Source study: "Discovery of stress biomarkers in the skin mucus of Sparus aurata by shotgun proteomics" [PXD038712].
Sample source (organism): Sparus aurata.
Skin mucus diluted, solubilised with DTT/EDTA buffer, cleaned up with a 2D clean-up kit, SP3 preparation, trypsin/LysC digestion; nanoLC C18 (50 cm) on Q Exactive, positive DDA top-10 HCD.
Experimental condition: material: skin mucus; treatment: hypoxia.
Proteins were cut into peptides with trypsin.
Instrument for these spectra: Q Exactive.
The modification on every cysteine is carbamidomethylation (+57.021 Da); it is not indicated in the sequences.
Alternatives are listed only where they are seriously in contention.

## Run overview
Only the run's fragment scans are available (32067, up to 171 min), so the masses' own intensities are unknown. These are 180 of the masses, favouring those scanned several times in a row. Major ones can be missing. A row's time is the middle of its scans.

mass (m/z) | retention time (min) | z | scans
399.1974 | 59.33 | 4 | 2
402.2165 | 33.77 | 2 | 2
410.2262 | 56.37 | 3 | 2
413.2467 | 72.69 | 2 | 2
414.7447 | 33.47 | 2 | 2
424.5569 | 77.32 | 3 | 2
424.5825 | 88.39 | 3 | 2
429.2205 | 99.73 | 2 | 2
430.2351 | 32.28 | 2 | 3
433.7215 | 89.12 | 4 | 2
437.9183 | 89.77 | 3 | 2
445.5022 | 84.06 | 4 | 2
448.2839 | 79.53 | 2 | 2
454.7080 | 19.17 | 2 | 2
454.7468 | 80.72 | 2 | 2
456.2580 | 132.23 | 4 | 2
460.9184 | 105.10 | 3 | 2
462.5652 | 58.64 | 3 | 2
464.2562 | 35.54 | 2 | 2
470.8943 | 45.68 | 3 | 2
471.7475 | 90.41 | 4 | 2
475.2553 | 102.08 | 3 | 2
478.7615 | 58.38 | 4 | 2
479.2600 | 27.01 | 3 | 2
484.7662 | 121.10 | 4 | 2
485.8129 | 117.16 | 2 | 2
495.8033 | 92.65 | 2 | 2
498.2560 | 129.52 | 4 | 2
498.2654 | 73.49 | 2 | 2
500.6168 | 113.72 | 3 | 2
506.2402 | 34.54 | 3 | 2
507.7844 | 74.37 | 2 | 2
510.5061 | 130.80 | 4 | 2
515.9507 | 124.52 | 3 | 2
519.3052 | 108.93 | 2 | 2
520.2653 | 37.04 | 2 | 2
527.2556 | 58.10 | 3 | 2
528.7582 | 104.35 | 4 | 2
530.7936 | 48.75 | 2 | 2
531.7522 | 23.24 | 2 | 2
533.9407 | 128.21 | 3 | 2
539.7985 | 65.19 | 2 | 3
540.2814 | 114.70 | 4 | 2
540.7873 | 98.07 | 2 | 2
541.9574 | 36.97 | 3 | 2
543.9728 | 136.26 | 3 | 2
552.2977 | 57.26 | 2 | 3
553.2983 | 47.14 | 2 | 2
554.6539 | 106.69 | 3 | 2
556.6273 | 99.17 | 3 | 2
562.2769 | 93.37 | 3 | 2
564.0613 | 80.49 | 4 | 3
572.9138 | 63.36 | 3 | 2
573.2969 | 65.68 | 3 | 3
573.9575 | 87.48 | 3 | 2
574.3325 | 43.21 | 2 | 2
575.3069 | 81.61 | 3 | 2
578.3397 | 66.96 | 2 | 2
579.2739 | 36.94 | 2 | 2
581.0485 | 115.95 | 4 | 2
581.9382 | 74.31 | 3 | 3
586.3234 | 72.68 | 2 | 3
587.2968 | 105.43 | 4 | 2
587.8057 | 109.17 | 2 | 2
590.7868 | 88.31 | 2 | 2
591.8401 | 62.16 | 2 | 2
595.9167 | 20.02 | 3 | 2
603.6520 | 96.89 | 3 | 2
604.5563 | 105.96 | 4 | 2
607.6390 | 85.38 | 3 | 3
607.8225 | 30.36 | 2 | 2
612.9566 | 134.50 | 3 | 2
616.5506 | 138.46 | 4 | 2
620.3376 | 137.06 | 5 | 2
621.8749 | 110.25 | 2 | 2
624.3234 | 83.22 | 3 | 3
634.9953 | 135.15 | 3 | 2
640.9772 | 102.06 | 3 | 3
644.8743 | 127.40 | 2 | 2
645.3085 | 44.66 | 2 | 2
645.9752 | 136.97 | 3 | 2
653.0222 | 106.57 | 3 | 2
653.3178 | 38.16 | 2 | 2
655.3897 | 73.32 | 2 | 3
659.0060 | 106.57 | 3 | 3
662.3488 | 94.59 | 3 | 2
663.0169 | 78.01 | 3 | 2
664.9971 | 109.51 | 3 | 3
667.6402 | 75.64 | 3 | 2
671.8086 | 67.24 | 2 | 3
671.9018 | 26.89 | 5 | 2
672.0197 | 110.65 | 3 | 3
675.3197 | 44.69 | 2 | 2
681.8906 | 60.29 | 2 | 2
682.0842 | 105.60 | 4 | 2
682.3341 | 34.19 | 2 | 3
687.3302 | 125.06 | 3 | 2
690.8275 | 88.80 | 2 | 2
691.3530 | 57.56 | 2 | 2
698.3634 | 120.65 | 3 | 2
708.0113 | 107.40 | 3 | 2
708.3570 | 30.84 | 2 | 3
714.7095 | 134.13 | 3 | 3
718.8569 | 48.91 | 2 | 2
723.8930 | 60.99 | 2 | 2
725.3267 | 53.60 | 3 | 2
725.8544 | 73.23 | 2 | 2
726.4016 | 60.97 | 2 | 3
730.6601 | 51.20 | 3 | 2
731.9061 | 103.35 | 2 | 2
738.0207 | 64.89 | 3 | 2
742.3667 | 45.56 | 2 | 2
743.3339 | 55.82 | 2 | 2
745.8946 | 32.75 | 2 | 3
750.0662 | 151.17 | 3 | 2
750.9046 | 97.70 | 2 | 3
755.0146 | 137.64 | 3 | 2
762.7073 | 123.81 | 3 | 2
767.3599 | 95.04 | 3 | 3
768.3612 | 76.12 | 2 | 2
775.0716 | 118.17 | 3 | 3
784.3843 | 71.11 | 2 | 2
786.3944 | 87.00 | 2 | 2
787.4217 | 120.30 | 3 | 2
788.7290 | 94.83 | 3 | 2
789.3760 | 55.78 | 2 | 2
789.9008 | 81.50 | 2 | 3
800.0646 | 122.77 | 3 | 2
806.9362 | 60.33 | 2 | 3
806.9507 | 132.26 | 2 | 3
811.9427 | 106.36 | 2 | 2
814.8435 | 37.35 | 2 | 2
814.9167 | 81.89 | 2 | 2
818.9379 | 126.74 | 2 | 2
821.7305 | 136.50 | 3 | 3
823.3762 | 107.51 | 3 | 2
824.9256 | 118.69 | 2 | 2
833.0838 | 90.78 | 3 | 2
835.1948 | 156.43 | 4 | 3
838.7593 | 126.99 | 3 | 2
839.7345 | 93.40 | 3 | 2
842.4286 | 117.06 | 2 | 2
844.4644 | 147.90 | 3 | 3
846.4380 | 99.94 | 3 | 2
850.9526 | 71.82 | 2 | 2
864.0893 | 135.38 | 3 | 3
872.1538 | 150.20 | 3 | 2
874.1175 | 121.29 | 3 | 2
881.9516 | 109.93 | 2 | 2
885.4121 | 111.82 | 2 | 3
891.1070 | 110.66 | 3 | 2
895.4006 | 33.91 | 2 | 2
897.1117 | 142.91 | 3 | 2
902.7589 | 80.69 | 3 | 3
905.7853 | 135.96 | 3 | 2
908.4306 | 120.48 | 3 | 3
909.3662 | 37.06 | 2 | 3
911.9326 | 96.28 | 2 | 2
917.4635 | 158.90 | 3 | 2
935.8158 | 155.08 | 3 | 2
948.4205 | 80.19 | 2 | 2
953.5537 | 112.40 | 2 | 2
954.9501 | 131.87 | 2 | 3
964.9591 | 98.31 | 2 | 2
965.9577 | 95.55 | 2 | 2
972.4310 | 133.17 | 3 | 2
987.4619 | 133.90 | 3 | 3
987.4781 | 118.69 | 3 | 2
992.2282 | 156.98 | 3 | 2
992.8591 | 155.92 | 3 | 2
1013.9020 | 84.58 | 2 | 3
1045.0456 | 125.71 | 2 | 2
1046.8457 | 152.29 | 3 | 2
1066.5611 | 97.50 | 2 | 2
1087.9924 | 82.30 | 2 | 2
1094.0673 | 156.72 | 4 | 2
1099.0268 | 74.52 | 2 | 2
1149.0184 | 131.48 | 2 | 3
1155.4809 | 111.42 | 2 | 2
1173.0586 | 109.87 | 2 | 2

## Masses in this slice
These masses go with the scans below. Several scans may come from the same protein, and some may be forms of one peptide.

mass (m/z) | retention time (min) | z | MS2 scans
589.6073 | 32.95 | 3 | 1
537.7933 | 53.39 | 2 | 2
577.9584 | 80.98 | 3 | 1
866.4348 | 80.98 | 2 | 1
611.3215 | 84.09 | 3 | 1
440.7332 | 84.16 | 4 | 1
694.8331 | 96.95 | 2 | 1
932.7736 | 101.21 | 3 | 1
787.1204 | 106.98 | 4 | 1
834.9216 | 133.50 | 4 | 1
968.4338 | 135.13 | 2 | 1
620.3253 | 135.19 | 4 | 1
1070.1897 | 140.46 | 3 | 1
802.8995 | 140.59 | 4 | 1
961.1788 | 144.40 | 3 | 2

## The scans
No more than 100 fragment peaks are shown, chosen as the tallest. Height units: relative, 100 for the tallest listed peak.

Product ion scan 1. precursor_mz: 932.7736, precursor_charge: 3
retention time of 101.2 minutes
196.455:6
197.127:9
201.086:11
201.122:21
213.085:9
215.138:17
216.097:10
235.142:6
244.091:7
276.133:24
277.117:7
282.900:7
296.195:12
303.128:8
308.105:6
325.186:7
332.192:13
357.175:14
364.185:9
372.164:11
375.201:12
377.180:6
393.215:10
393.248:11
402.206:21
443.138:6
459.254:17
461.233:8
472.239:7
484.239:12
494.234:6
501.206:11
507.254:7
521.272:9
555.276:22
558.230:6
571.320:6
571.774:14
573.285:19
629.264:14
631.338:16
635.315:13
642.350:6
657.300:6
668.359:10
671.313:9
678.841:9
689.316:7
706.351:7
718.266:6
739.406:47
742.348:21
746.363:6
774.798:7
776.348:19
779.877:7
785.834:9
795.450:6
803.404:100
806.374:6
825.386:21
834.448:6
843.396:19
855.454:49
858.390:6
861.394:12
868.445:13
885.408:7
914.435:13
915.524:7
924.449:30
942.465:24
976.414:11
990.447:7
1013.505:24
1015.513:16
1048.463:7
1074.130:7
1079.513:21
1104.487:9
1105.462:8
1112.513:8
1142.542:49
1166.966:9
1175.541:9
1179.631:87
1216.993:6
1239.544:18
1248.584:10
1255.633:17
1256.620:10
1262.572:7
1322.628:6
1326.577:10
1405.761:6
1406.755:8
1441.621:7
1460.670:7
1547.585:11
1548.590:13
Call: AYHEQLTVAEITNSCFEPANQM(ox)VK [very high]
Protein: a variant or close relative of Tubulin alpha chain (TUBA4A, A0A671Z4W3)
What each peak is:
- 393.215: y3 +M(ox)VK
- 521.272: y4 +Q
- 635.315: y5 +N
- 706.351: y6 +A
- 803.404: y7 +P
- 402.206: y7++
- 1079.513: y9 +FE
- 1239.544: y10 +C
- 1326.577: y11 +S
- 372.164: b3 +AYH
- 501.206: b4 +E
- 629.264: b5 +Q
- 742.348: b6 +L
- 843.396: b7 +T
- 942.465: b8 +V
- 1013.505: b9 +A
- 507.254: b9++
- 1142.542: b10 +E
- 571.774: b10++
- 1255.633: b11 +I
- 678.841: b12++ +T
- 375.201: y3-H2O
- 571.320: y5-CH4SO
- 642.350: y6-CH4SO
- 739.406: y7-CH4SO
- 868.445: y8-CH4SO
- 914.435: y8-H2O
- 1015.513: y9-CH4SO
- 1175.541: y10-CH4SO
- 1262.572: y11-CH4SO
- 825.386: b7-H2O
- 924.449: b8-H2O
- 303.128: internal-TNS
- 472.239: internal-EQLT
- 558.230: internal-YHEQ
- 657.300: internal-PANQM(ox)V

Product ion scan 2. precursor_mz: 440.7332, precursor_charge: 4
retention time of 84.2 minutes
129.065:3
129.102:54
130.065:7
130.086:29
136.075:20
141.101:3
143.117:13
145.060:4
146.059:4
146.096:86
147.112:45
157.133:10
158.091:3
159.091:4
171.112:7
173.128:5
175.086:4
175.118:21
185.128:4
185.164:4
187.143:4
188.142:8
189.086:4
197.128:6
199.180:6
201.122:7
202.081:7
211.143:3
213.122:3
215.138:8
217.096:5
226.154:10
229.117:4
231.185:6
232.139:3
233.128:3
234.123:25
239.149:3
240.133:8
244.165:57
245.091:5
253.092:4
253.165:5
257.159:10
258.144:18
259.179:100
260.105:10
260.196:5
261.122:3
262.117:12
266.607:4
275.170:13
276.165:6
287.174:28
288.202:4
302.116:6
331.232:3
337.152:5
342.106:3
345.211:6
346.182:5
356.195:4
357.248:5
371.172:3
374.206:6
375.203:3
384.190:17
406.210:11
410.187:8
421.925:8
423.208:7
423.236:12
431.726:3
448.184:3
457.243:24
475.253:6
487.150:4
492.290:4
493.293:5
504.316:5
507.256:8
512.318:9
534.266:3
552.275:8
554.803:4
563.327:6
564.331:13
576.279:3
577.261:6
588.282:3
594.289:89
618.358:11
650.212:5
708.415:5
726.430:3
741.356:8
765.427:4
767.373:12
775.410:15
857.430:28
Call: not identified

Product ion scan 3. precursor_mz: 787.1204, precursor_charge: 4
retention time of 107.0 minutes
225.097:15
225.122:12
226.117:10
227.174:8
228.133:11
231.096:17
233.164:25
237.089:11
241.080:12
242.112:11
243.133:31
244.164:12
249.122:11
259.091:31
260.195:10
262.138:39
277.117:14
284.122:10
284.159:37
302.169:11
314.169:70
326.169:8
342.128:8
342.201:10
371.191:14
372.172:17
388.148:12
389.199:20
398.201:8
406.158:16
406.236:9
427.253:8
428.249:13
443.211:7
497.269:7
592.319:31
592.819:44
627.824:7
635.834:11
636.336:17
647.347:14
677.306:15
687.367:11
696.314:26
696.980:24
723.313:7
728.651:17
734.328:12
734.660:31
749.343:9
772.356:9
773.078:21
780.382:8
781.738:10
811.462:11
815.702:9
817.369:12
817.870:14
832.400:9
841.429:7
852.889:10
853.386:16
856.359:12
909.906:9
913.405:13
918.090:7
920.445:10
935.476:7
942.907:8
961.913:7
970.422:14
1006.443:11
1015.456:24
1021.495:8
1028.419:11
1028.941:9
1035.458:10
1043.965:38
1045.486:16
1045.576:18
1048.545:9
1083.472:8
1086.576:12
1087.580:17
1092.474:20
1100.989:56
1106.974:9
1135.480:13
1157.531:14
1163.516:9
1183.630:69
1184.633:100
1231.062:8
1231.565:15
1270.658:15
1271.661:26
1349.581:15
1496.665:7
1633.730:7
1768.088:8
Call: LAELEEFINGPNNAHIQQVGDRCYDDK [very high]
Protein: a variant or close relative of Clathrin heavy chain (cltca, A0A671V0B5)
What each peak is:
- 262.138: y2 +DK
- 856.359: y6
- 1496.665: y12
- 1633.730: y13 +H
- 817.369: y13++
- 852.889: y14++ +A
- 909.906: y15++ +N
- 1015.456: y17++ +PN
- 677.306: y17+++
- 1043.965: y18++ +G
- 696.314: y18+++
- 1100.989: y19++ +N
- 734.328: y19+++
- 1157.531: y20++ +I
- 1231.062: y21++ +F
- 314.169: b3 +LAE
- 427.253: b4 +L
- 832.400: b7 +EEF
- 1006.443: y17-H2O++
- 1035.458: y18-NH3++
- 1092.474: y19-NH3++
- 372.172: internal-ELE
- 388.148: internal-EEF-H2O
- 406.158: internal-EEF
- 443.211: internal-AELE
- 734.660: y19+++ iso1
- 817.870: y13++ iso1
- 853.386: y14++ iso1
- 1231.565: y21++ iso1
Probable co-eluting peptide: TSLSPGSGVVTYYLK (2+, m/z 786.42): y2 260.195, b3 302.169, b4 389.199, y5 687.367, y10 1086.576, y11 1183.630, y12 1270.658

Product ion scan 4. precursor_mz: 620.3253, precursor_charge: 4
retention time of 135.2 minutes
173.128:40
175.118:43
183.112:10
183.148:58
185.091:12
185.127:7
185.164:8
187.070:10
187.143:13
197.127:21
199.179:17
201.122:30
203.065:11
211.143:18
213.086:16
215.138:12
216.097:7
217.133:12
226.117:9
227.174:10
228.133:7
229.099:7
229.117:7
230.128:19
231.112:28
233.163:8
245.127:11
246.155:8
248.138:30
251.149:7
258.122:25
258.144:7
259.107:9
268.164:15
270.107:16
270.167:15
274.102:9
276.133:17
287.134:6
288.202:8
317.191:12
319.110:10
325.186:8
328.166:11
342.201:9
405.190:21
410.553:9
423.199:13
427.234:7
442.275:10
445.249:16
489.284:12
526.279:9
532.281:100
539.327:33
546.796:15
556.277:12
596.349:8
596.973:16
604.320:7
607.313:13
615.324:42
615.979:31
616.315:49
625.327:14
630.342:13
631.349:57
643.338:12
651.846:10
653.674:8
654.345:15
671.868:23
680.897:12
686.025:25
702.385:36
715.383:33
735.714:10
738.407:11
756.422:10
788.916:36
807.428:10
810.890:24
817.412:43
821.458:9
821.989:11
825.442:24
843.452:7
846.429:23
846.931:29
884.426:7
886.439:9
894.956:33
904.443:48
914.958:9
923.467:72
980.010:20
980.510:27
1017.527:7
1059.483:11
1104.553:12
Call: QFFPLGPDFSLHDRPQPQPVR [very high]
Protein: Calpain 7 (CAPN7, A0A671VV69)
What each peak is:
- 175.118: y1 +R
- 596.349: y5
- 821.458: y7 +PQ
- 489.284: y8++ +R
- 546.796: y9++ +D
- 615.324: y10++ +H
- 410.553: y10+++
- 671.868: y11++ +L
- 715.383: y12++ +S
- 788.916: y13++ +F
- 526.279: y13+++
- 846.429: y14++ +D
- 894.956: y15++ +P
- 596.973: y15+++
- 923.467: y16++ +G
- 615.979: y16+++
- 980.010: y17++ +L
- 653.674: y17+++
- 686.025: y18+++ +P
- 276.133: b2 +QF
- 423.199: b3 +F
- 886.439: y15-NH3++
- 914.958: y16-NH3++
- 258.122: b2-H2O
- 259.107: b2-NH3
- 405.190: b3-H2O
- 616.315: b5-NH3
- 884.426: b8-H2O
- 248.138: a2
- 268.164: internal-PLG
- 270.107: internal-GPD
- 325.186: internal-QPV
- 846.931: y14++ iso1
- 980.510: y17++ iso1
Probable co-eluting peptide: TGLGGGSLLSLSDAVSQAAR (3+, m/z 620.67): y2 246.155, y3 317.191, y4 445.249, y5 532.281, y6 631.349, b8 643.338, y7 702.385, b9 756.422, y8 817.412, b10 843.452, y9 904.443, y10 1017.527, y11 1104.553

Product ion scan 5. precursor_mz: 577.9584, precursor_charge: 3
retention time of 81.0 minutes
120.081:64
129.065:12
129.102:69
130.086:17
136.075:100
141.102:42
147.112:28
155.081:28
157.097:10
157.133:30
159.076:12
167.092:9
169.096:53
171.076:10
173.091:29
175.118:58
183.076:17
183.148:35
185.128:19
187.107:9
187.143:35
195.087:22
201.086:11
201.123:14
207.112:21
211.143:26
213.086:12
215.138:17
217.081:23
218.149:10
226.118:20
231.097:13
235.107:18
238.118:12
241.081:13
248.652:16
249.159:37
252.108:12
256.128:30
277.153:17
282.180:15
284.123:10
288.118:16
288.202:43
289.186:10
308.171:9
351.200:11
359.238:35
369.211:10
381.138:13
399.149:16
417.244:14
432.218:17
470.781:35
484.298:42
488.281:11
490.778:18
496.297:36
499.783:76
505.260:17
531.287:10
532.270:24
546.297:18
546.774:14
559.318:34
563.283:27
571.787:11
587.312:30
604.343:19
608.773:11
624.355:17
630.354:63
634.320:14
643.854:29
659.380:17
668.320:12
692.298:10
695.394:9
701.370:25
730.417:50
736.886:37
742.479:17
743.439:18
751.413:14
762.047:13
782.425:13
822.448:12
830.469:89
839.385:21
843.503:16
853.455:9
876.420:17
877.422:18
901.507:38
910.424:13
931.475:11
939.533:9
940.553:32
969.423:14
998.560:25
Call: KFNTLFAAGNYSEAAK [high]
Protein: a variant or close relative of Clathrin heavy chain (cltca, A0A671V0B5)
What each peak is:
- 147.112: y1 +K
- 218.149: y2 +A
- 289.186: y3 +A
- 505.260: y5 +SE
- 668.320: y6 +Y
- 839.385: y8 +GN
- 910.424: y9 +A
- 604.343: b5
- 751.413: b6 +F
- 822.448: b7 +A
- 129.102: y1-H2O
- 130.086: y1-NH3
- 201.123: y2-NH3
- 587.312: b5-NH3
- 120.081: imm F
- 136.075: imm Y

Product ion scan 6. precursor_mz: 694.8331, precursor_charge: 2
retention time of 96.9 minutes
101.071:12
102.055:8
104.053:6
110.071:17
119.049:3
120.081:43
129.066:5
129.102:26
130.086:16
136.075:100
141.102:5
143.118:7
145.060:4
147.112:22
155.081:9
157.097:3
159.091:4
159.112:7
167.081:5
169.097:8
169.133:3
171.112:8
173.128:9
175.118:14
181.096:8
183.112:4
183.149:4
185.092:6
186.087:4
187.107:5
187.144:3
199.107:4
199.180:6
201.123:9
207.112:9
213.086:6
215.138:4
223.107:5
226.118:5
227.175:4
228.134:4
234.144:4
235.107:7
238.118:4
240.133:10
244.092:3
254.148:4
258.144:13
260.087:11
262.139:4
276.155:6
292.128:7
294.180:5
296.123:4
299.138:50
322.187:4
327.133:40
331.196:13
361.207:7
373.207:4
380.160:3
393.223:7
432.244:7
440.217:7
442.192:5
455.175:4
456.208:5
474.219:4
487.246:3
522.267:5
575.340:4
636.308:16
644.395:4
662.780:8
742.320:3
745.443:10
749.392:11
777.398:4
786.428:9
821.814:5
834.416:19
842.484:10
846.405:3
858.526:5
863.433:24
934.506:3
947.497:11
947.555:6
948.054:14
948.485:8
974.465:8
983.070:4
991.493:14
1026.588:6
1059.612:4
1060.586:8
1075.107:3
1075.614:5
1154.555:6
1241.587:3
Call: FSYQNLNEAFR [very high]
Protein: Phospholysine phosphohistidine inorganic pyrophosphate phosphatase (LHPP, A0A671YB11)
What each peak is:
- 175.118: y1 +R
- 322.187: y2 +F
- 393.223: y3 +A
- 522.267: y4 +E
- 636.308: y5 +N
- 749.392: y6 +L
- 863.433: y7 +N
- 991.493: y8 +Q
- 1154.555: y9 +Y
- 1241.587: y10 +S
- 235.107: b2 +FS
- 846.405: y7-NH3
- 974.465: y8-NH3
- 487.246: y8-H2O++
- 380.160: b3-H2O
- 207.112: a2
- 101.071: imm Q
- 102.055: imm E
- 120.081: imm F
- 136.075: imm Y
Probable co-eluting peptide: YYILGSDTIVDK (2+, m/z 693.86): y1 147.112, y2 262.139, b2 327.133, y3 361.207, b3 440.217, y5 575.340, y7 777.398, y8 834.416, y9 947.497, y10 1060.586

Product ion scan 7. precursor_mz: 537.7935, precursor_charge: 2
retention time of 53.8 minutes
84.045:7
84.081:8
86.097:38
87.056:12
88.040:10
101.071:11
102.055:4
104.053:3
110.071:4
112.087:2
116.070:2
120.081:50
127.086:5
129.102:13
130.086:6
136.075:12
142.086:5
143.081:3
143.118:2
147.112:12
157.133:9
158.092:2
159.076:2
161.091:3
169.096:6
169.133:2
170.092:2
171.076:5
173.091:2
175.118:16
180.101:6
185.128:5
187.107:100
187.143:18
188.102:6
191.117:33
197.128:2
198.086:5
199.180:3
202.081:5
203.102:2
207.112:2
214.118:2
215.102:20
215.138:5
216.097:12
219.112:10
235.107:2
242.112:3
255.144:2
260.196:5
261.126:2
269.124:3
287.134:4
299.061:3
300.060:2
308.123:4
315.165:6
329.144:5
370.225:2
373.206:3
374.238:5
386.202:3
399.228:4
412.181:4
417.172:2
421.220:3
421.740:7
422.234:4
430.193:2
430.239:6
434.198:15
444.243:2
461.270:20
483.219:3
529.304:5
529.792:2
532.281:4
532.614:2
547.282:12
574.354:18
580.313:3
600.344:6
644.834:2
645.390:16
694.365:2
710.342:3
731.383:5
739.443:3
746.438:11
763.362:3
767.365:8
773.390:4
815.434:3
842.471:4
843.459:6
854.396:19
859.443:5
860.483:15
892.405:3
Call: DVNTAISNIK [very high]
Protein: a variant or close relative of Tubulin alpha chain (TUBA4A, A0A671Z4W3)
What each peak is:
- 147.112: y1 +K
- 260.196: y2 +I
- 374.238: y3 +N
- 461.270: y4 +S
- 574.354: y5 +I
- 645.390: y6 +A
- 746.438: y7 +T
- 860.483: y8 +N
- 215.102: b2 +DV
- 329.144: b3 +N
- 430.193: b4 +T
- 129.102: y1-H2O
- 130.086: y1-NH3
- 444.243: y4-NH3
- 842.471: y8-H2O
- 843.459: y8-NH3
- 421.740: y8-H2O++
- 422.234: y8-NH3++
- 412.181: b4-H2O
- 483.219: b5-H2O
- 88.040: a1
- 187.107: a2
- 269.124: internal-NTA-H2O
- 287.134: internal-NTA
- 315.165: internal-VNT
- 373.206: internal-TAIS
- 386.202: internal-VNTA
- 84.081: imm K-NH3
- 86.097: imm L/I
- 87.056: imm N

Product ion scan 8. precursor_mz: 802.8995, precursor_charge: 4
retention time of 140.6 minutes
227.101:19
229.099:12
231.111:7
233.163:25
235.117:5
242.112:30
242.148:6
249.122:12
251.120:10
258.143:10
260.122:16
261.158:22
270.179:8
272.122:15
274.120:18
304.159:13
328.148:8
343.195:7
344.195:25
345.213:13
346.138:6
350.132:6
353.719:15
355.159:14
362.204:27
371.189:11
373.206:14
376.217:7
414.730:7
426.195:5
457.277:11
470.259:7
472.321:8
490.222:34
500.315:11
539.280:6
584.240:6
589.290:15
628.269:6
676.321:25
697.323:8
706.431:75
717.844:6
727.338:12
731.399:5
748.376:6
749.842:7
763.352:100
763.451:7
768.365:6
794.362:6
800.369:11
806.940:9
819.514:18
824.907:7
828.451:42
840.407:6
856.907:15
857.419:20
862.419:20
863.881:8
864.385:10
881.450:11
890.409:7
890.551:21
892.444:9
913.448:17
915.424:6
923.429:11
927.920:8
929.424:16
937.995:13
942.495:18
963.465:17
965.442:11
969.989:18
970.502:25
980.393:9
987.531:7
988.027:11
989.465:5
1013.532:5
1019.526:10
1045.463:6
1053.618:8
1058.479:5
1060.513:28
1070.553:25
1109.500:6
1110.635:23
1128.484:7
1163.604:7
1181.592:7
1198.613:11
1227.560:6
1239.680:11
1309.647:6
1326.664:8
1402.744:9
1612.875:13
Call: IFTLPEQCLVYPAHDYLGQTVSSVGEER [high]
Protein: Persulfide dioxygenase ETHE1, mitochondrial (ETHE1, A0A671Y3J4)
What each peak is:
- 304.159: y2 +ER
- 490.222: y4 +GE
- 589.290: y5 +V
- 676.321: y6 +S
- 763.352: y7 +S
- 862.419: y8 +V
- 963.465: y9 +T
- 261.158: b2 +IF
- 362.204: b3 +T
- 989.465: b8
- 344.195: b3-H2O
- 457.277: b4-H2O
- 233.163: a2
- 355.159: internal-PEQ
- 373.206: internal-VSSV
- 584.240: internal-PAHDY
- 628.269: internal-PEQCL
- 697.323: internal-PAHDYL
- 727.338: internal-PEQCLV

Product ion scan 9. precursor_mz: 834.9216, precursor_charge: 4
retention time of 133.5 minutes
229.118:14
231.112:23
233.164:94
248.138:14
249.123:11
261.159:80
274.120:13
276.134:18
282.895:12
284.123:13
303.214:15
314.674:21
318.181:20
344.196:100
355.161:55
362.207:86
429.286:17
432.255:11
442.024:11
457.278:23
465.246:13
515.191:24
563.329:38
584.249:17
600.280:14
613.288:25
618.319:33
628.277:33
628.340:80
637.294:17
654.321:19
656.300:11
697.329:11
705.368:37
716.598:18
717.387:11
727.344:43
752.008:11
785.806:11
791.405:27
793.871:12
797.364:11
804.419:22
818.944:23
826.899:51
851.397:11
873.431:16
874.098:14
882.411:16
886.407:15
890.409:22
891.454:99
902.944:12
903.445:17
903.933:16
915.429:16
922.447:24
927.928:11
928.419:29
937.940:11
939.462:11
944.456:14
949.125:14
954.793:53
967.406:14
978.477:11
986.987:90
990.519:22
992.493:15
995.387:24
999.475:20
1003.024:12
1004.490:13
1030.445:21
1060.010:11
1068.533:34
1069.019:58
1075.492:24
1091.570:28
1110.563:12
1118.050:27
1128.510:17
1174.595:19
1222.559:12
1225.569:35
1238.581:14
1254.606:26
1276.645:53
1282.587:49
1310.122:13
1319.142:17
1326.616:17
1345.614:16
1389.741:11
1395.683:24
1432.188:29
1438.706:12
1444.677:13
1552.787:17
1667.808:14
Relative to scan 8, the neutral mass is about 128.09 Da heavier. The peaks in common include that scan's b2 and b3. Shifted by that mass: scan 8's y2 to 432.255 (y3 here), y4 to 618.319 (y5 here), y5 to 717.387 (y6 here), y6 to 804.419 (y7 here), y7 to 891.454 (y8 here).
Call: IFTLPEQCLVYPAHDYLGQTVSSVGEERK [very high]
Protein: Persulfide dioxygenase ETHE1, mitochondrial (ETHE1, A0A671Y3J4)
What each peak is:
- 303.214: y2 +RK
- 432.255: y3 +E
- 618.319: y5 +GE
- 717.387: y6 +V
- 804.419: y7 +S
- 891.454: y8 +S
- 990.519: y9 +V
- 1091.570: y10 +T
- 1276.645: y12 +GQ
- 1389.741: y13 +L
- 1552.787: y14 +Y
- 1667.808: y15 +D
- 902.944: y16++ +H
- 986.987: y18++ +PA
- 1118.050: y20++ +VY
- 1174.595: y21++ +L
- 1254.606: y22++ +C
- 922.447: y24+++ +EQ
- 954.793: y25+++ +P
- 992.493: y26+++ +L
- 261.159: b2 +IF
- 362.207: b3 +T
- 978.477: y18-NH3++
- 1060.010: y19-NH3++
- 1310.122: y23-NH3++
- 344.196: b3-H2O
- 457.278: b4-H2O
- 233.164: a2
- 231.112: internal-FT-H2O
- 249.123: internal-FT
- 274.120: internal-CL
- 355.161: internal-PEQ
- 515.191: internal-PEQC
- 584.249: internal-PAHDY
- 628.277: internal-PEQCL
- 697.329: internal-PAHDYL
- 727.344: internal-PEQCLV
- 903.445: y16++ iso1

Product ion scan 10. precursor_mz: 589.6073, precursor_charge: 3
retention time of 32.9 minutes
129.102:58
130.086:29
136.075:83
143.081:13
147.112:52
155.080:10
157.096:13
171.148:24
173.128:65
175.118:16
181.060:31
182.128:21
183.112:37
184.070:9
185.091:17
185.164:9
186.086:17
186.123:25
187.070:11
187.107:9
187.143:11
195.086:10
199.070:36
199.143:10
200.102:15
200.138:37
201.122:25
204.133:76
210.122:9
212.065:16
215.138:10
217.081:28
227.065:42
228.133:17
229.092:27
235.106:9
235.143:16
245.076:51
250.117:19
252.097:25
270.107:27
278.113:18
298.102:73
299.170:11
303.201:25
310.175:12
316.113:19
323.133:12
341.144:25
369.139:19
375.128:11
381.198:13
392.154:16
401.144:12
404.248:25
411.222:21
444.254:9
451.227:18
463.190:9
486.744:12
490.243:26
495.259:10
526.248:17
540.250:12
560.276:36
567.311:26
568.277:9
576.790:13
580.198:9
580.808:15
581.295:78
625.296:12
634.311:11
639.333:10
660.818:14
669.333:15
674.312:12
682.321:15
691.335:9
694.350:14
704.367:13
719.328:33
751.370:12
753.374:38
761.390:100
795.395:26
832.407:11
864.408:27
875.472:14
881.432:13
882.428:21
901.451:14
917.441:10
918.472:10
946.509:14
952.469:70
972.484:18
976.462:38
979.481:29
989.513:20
Call: EDAANNYAR(cit)GHYTVGK [high]
Protein: a variant or close relative of Tubulin alpha chain (TUBA4A, A0A671Z4W3)
What each peak is:
- 147.112: y1 +K
- 204.133: y2 +G
- 303.201: y3 +V
- 404.248: y4 +T
- 567.311: y5 +Y
- 704.367: y6 +H
- 761.390: y7 +G
- 381.198: y7++
- 918.472: y8 +R(cit)
- 989.513: y9 +A
- 495.259: y9++
- 576.790: y10++ +Y
- 245.076: b2 +ED
- 316.113: b3 +A
- 129.102: y1-H2O
- 130.086: y1-NH3
- 186.123: y2-H2O
- 187.107: y2-NH3
- 901.451: y8-NH3
- 451.227: y8-NH3++
- 972.484: y9-NH3
- 486.744: y9-NH3++
- 568.277: y10-NH3++
- 625.296: y11-NH3++
- 682.321: y12-NH3++
- 227.065: b2-H2O
- 298.102: b3-H2O
- 369.139: b4-H2O
- 217.081: a2
- 392.154: internal-NNY
- 463.190: internal-ANNY
- 136.075: imm Y

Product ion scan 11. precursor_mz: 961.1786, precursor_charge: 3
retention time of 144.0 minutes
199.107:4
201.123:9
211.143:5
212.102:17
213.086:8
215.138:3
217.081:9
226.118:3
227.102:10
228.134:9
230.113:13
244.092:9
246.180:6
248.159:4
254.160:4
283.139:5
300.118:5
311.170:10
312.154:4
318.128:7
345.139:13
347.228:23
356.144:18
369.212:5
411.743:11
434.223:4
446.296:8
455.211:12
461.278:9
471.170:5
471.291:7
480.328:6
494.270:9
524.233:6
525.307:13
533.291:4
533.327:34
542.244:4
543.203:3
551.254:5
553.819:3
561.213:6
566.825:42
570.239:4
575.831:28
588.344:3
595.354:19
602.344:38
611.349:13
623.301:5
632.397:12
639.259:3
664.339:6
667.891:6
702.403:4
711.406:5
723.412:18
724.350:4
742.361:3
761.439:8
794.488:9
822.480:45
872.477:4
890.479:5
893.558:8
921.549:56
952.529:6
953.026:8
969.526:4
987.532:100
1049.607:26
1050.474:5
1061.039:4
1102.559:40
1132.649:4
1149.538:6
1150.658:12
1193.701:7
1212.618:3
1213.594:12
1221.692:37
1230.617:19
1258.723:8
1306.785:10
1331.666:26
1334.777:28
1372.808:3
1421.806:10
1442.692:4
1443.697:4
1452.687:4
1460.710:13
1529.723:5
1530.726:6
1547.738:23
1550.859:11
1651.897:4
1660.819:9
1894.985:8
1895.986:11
Call: RPLIDQVVQTALSETQDPEEVSVTVK [very high]
Protein: Clathrin heavy chain (cltca, A0A671V0B5)
What each peak is:
- 246.180: y2 +VK
- 347.228: y3 +T
- 446.296: y4 +V
- 533.327: y5 +S
- 632.397: y6 +V
- 761.439: y7 +E
- 890.479: y8 +E
- 987.532: y9 +P
- 494.270: y9++
- 1102.559: y10 +D
- 1230.617: y11 +Q
- 1331.666: y12 +T
- 1460.710: y13 +E
- 1547.738: y14 +S
- 1660.819: y15 +L
- 254.160: b2 +RP
- 480.328: b4 +LI
- 595.354: b5 +D
- 723.412: b6 +Q
- 822.480: b7 +V
- 411.743: b7++
- 921.549: b8 +V
- 461.278: b8++
- 1049.607: b9 +Q
- 525.307: b9++
- 1150.658: b10 +T
- 575.831: b10++
- 1221.692: b11 +A
- 611.349: b11++
- 1334.777: b12 +L
- 667.891: b12++
- 1421.806: b13 +S
- 711.406: b13++
- 1550.859: b14 +E
- 1651.897: b15 +T
- 1894.985: b17 +QD
- 1061.039: b19++ +PE
- 215.138: y4-NH3++
- 872.477: y8-H2O
- 969.526: y9-H2O
- 1213.594: y11-NH3
- 1442.692: y13-H2O
- 1529.723: y14-H2O
- 1132.649: b10-H2O
- 566.825: b10-H2O++
- 602.344: b11-H2O++
- 702.403: b13-H2O++
- 794.488: a7
- 893.558: a8
- 1193.701: a11
- 1306.785: a12
- 199.107: internal-PE-CO
- 201.123: internal-LS
- 211.143: internal-PL
- 212.102: internal-QT-H2O
- 213.086: internal-DP
- 217.081: internal-SE
- 227.102: internal-PE
- 228.134: internal-QV
- 230.113: internal-QT
- 244.092: internal-DQ
- 300.118: internal-SET-H2O
- 318.128: internal-SET
- 345.139: internal-TQD
- 356.144: internal-PEE
- 455.211: internal-PEEV
- 471.170: internal-DPEE
- 542.244: internal-PEEVS
- 1443.697: y13-H2O iso1
- 1530.726: y14-H2O iso1
- 1895.986: b17 iso1

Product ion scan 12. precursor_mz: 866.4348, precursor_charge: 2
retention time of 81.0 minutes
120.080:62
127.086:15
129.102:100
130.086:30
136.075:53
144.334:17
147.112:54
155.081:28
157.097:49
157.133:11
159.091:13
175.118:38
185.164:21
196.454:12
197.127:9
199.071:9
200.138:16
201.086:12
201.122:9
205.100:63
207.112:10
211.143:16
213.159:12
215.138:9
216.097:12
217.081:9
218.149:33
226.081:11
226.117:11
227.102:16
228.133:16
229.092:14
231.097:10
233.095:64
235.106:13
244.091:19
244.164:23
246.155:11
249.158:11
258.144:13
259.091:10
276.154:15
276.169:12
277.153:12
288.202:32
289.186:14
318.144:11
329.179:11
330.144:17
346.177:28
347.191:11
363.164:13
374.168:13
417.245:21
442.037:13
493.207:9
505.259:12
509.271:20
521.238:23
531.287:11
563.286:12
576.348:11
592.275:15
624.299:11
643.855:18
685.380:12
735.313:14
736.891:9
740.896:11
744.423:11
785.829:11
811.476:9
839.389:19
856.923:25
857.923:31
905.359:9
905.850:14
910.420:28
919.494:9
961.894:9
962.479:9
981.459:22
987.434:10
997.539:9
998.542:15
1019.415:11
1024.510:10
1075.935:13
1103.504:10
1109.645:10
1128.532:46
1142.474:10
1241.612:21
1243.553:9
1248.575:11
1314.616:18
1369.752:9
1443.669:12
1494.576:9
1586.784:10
Same neutral mass as scan 5, in a different charge state and at about the same time. The peaks in common include scan 5's y1, y2, y3, y5, y8 and y9.
Call: KFNTLFAAGNYSEAAK [very high]
Protein: a variant or close relative of Clathrin heavy chain (cltca, A0A671V0B5)
What each peak is:
- 147.112: y1 +K
- 218.149: y2 +A
- 289.186: y3 +A
- 505.259: y5 +SE
- 839.389: y8 +GNY
- 910.420: y9 +A
- 981.459: y10 +A
- 1128.532: y11 +F
- 1241.612: y12 +L
- 276.169: b2 +KF
- 129.102: y1-H2O
- 130.086: y1-NH3
- 200.138: y2-H2O
- 201.122: y2-NH3
- 857.923: prec-NH3++
- 329.179: internal-NTL
- 363.164: internal-FNT
- 120.080: imm F
- 136.075: imm Y

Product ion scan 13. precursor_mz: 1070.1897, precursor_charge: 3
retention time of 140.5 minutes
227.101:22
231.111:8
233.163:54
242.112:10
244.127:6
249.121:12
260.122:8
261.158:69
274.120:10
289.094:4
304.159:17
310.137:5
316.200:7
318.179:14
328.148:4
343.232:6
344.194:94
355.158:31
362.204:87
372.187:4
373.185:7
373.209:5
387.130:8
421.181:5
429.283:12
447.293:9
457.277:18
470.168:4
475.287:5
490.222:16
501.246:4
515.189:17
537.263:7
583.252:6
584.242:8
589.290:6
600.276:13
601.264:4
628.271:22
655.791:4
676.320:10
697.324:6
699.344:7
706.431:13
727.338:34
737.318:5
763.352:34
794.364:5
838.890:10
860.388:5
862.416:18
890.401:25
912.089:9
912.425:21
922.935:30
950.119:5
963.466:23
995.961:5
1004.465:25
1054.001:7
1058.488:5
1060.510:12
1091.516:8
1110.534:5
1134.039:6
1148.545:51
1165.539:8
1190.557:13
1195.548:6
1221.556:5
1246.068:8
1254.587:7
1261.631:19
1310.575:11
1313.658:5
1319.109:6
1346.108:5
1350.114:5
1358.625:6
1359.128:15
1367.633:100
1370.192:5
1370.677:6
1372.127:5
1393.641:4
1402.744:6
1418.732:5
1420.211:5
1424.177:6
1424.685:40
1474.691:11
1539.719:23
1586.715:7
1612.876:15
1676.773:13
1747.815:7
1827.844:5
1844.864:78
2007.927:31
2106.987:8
The same neutral mass as scan 8, at another charge and at about the same time. The peaks in common include that scan's b3, y2, y4, y5, y6, y7, y8 and y9.
Call: IFTLPEQCLVYPAHDYLGQTVSSVGEER [very high]
Protein: Persulfide dioxygenase ETHE1, mitochondrial (ETHE1, A0A671Y3J4)
What each peak is:
- 304.159: y2 +ER
- 490.222: y4 +GE
- 589.290: y5 +V
- 676.320: y6 +S
- 763.352: y7 +S
- 862.416: y8 +V
- 963.466: y9 +T
- 1091.516: y10 +Q
- 1148.545: y11 +G
- 1261.631: y12 +L
- 1424.685: y13 +Y
- 1539.719: y14 +D
- 1676.773: y15 +H
- 838.890: y15++
- 1747.815: y16 +A
- 1844.864: y17 +P
- 922.935: y17++
- 2007.927: y18 +Y
- 1004.465: y18++
- 2106.987: y19 +V
- 1054.001: y19++
- 1110.534: y20++ +L
- 1190.557: y21++ +C
- 1254.587: y22++ +Q
- 1319.109: y23++ +E
- 1367.633: y24++ +P
- 1424.177: y25++ +L
- 1474.691: y26++ +T
- 261.158: b2 +IF
- 362.204: b3 +T
- 475.287: b4 +L
- 537.263: y10-H2O++
- 1827.844: y17-NH3
- 995.961: y18-NH3++
- 1246.068: y22-NH3++
- 1358.625: y24-H2O++
- 1359.128: y24-NH3++
- 344.194: b3-H2O
- 457.277: b4-H2O
- 233.163: a2
- 447.293: a4
- 227.101: internal-PE
- 231.111: internal-FT-H2O
- 244.127: internal-SVG
- 249.121: internal-FT
- 274.120: internal-CL
- 289.094: internal-QC
- 355.158: internal-PEQ
- 373.185: internal-CLV
- 421.181: internal-PAHD
- 501.246: internal-QCLV
- 515.189: internal-PEQC
- 584.242: internal-PAHDY
- 628.271: internal-PEQCL
- 697.324: internal-PAHDYL
- 727.338: internal-PEQCLV

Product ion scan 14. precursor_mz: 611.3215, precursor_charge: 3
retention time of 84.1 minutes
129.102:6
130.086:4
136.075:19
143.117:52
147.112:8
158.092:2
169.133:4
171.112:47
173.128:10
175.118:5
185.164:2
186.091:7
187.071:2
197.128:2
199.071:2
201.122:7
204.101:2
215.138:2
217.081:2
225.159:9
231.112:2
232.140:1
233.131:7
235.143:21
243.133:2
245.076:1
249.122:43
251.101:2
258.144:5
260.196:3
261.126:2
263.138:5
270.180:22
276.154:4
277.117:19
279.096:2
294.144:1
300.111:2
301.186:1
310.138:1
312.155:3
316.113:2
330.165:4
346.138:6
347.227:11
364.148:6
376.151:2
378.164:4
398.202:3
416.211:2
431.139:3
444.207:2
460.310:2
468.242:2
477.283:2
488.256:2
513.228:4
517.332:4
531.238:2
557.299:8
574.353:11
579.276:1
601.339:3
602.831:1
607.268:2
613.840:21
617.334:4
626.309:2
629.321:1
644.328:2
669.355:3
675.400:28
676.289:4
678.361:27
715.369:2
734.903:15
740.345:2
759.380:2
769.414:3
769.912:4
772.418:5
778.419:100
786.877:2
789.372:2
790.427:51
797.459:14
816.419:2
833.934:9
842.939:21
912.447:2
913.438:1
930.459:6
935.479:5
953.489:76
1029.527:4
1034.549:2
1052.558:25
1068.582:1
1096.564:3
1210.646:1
Call: FESLELCRPVLQQGR [very high]
Protein: Clathrin heavy chain (cltca, A0A671V0B5)
What each peak is:
- 175.118: y1 +R
- 232.140: y2 +G
- 488.256: y4 +QQ
- 601.339: y5 +L
- 797.459: y7 +PV
- 477.283: y8++ +R
- 557.299: y9++ +C
- 613.840: y10++ +L
- 678.361: y11++ +E
- 734.903: y12++ +L
- 778.419: y13++ +S
- 842.939: y14++ +E
- 277.117: b2 +FE
- 364.148: b3 +S
- 158.092: y1-NH3
- 1096.564: y9-NH3
- 669.355: y11-H2O++
- 769.414: y13-H2O++
- 769.912: y13-NH3++
- 833.934: y14-H2O++
- 346.138: b3-H2O
- 249.122: a2
- 312.155: internal-ESL-H2O
- 330.165: internal-ESL
Probable co-eluting peptide: M(ox)LDAEDIVNTARPDEK (3+, m/z 611.63): y1 147.112, b2 261.126, y2 276.154, b3 376.151, y6 715.369, y7 816.419, y8 930.459, y9 1029.527

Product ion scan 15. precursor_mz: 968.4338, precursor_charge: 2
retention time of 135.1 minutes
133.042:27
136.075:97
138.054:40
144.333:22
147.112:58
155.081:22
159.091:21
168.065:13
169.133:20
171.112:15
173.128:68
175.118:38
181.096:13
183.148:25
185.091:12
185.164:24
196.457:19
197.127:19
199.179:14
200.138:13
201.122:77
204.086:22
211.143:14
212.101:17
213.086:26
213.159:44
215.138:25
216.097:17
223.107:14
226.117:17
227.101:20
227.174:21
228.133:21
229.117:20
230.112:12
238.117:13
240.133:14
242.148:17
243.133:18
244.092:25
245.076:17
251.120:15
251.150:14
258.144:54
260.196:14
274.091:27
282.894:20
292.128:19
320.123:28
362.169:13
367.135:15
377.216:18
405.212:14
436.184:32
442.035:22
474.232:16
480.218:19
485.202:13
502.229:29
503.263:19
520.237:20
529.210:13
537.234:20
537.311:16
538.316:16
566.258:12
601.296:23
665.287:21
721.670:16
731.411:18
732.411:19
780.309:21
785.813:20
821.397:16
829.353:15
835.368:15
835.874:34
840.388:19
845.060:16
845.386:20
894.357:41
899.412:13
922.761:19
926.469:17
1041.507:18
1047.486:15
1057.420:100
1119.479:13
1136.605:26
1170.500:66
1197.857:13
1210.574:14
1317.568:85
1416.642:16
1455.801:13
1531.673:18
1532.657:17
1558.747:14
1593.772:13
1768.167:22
Call: SLGFDVFIYNDQTCEK [high]
Protein: Caspase 7, apoptosis-related cysteine peptidase (CASP7, A0A671X276)
What each peak is:
- 147.112: y1 +K
- 436.184: y3 +CE
- 537.234: y4 +T
- 665.287: y5 +Q
- 780.309: y6 +D
- 894.357: y7 +N
- 1057.420: y8 +Y
- 529.210: y8++
- 1170.500: y9 +I
- 1317.568: y10 +F
- 1416.642: y11 +V
- 1531.673: y12 +D
- 201.122: b2 +SL
- 258.144: b3 +G
- 405.212: b4 +F
- 520.237: b5 +D
- 240.133: b3-H2O
- 502.229: b5-H2O
- 601.296: b6-H2O
- 173.128: a2
- 377.216: a4
- 320.123: internal-GFD
- 362.169: internal-FDV
- 133.042: imm C(cam)
- 136.075: imm Y

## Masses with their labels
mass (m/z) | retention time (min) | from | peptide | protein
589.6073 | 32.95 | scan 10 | EDAANNYAR(cit)GHYTVGK | a variant or close relative of TUBA4A
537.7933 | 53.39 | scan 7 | DVNTAISNIK | a variant or close relative of TUBA4A
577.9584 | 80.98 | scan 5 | KFNTLFAAGNYSEAAK | a variant or close relative of cltca
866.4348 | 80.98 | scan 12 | KFNTLFAAGNYSEAAK | a variant or close relative of cltca
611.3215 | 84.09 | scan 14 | FESLELCRPVLQQGR | cltca
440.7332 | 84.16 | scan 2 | not assigned | -
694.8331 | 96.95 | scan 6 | FSYQNLNEAFR | LHPP
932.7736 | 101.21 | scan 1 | AYHEQLTVAEITNSCFEPANQM(ox)VK | a variant or close relative of TUBA4A
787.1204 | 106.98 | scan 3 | LAELEEFINGPNNAHIQQVGDRCYDDK | a variant or close relative of cltca
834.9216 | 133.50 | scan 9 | IFTLPEQCLVYPAHDYLGQTVSSVGEERK | ETHE1
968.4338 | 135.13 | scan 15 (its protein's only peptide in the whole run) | SLGFDVFIYNDQTCEK | CASP7 (rests on one peptide)
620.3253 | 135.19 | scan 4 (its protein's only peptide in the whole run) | QFFPLGPDFSLHDRPQPQPVR | CAPN7 (rests on one peptide)
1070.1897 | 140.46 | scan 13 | IFTLPEQCLVYPAHDYLGQTVSSVGEER | ETHE1
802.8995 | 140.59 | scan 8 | IFTLPEQCLVYPAHDYLGQTVSSVGEER | ETHE1
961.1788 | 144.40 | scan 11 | RPLIDQVVQTALSETQDPEEVSVTVK | cltca

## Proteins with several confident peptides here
- Scans 1, 7 and 10: 3 peptides of Tubulin alpha chain (TUBA4A, A0A671Z4W3) or of its close relatives.
- Scans 3, 5, 11, 12 and 14: 4 peptides of Clathrin heavy chain (cltca, A0A671V0B5) or of its close relatives.
- Scans 8, 9 and 13: 2 peptides of Persulfide dioxygenase ETHE1, mitochondrial (ETHE1, A0A671Y3J4). These scans cover residues 225-253 of its 295 residues.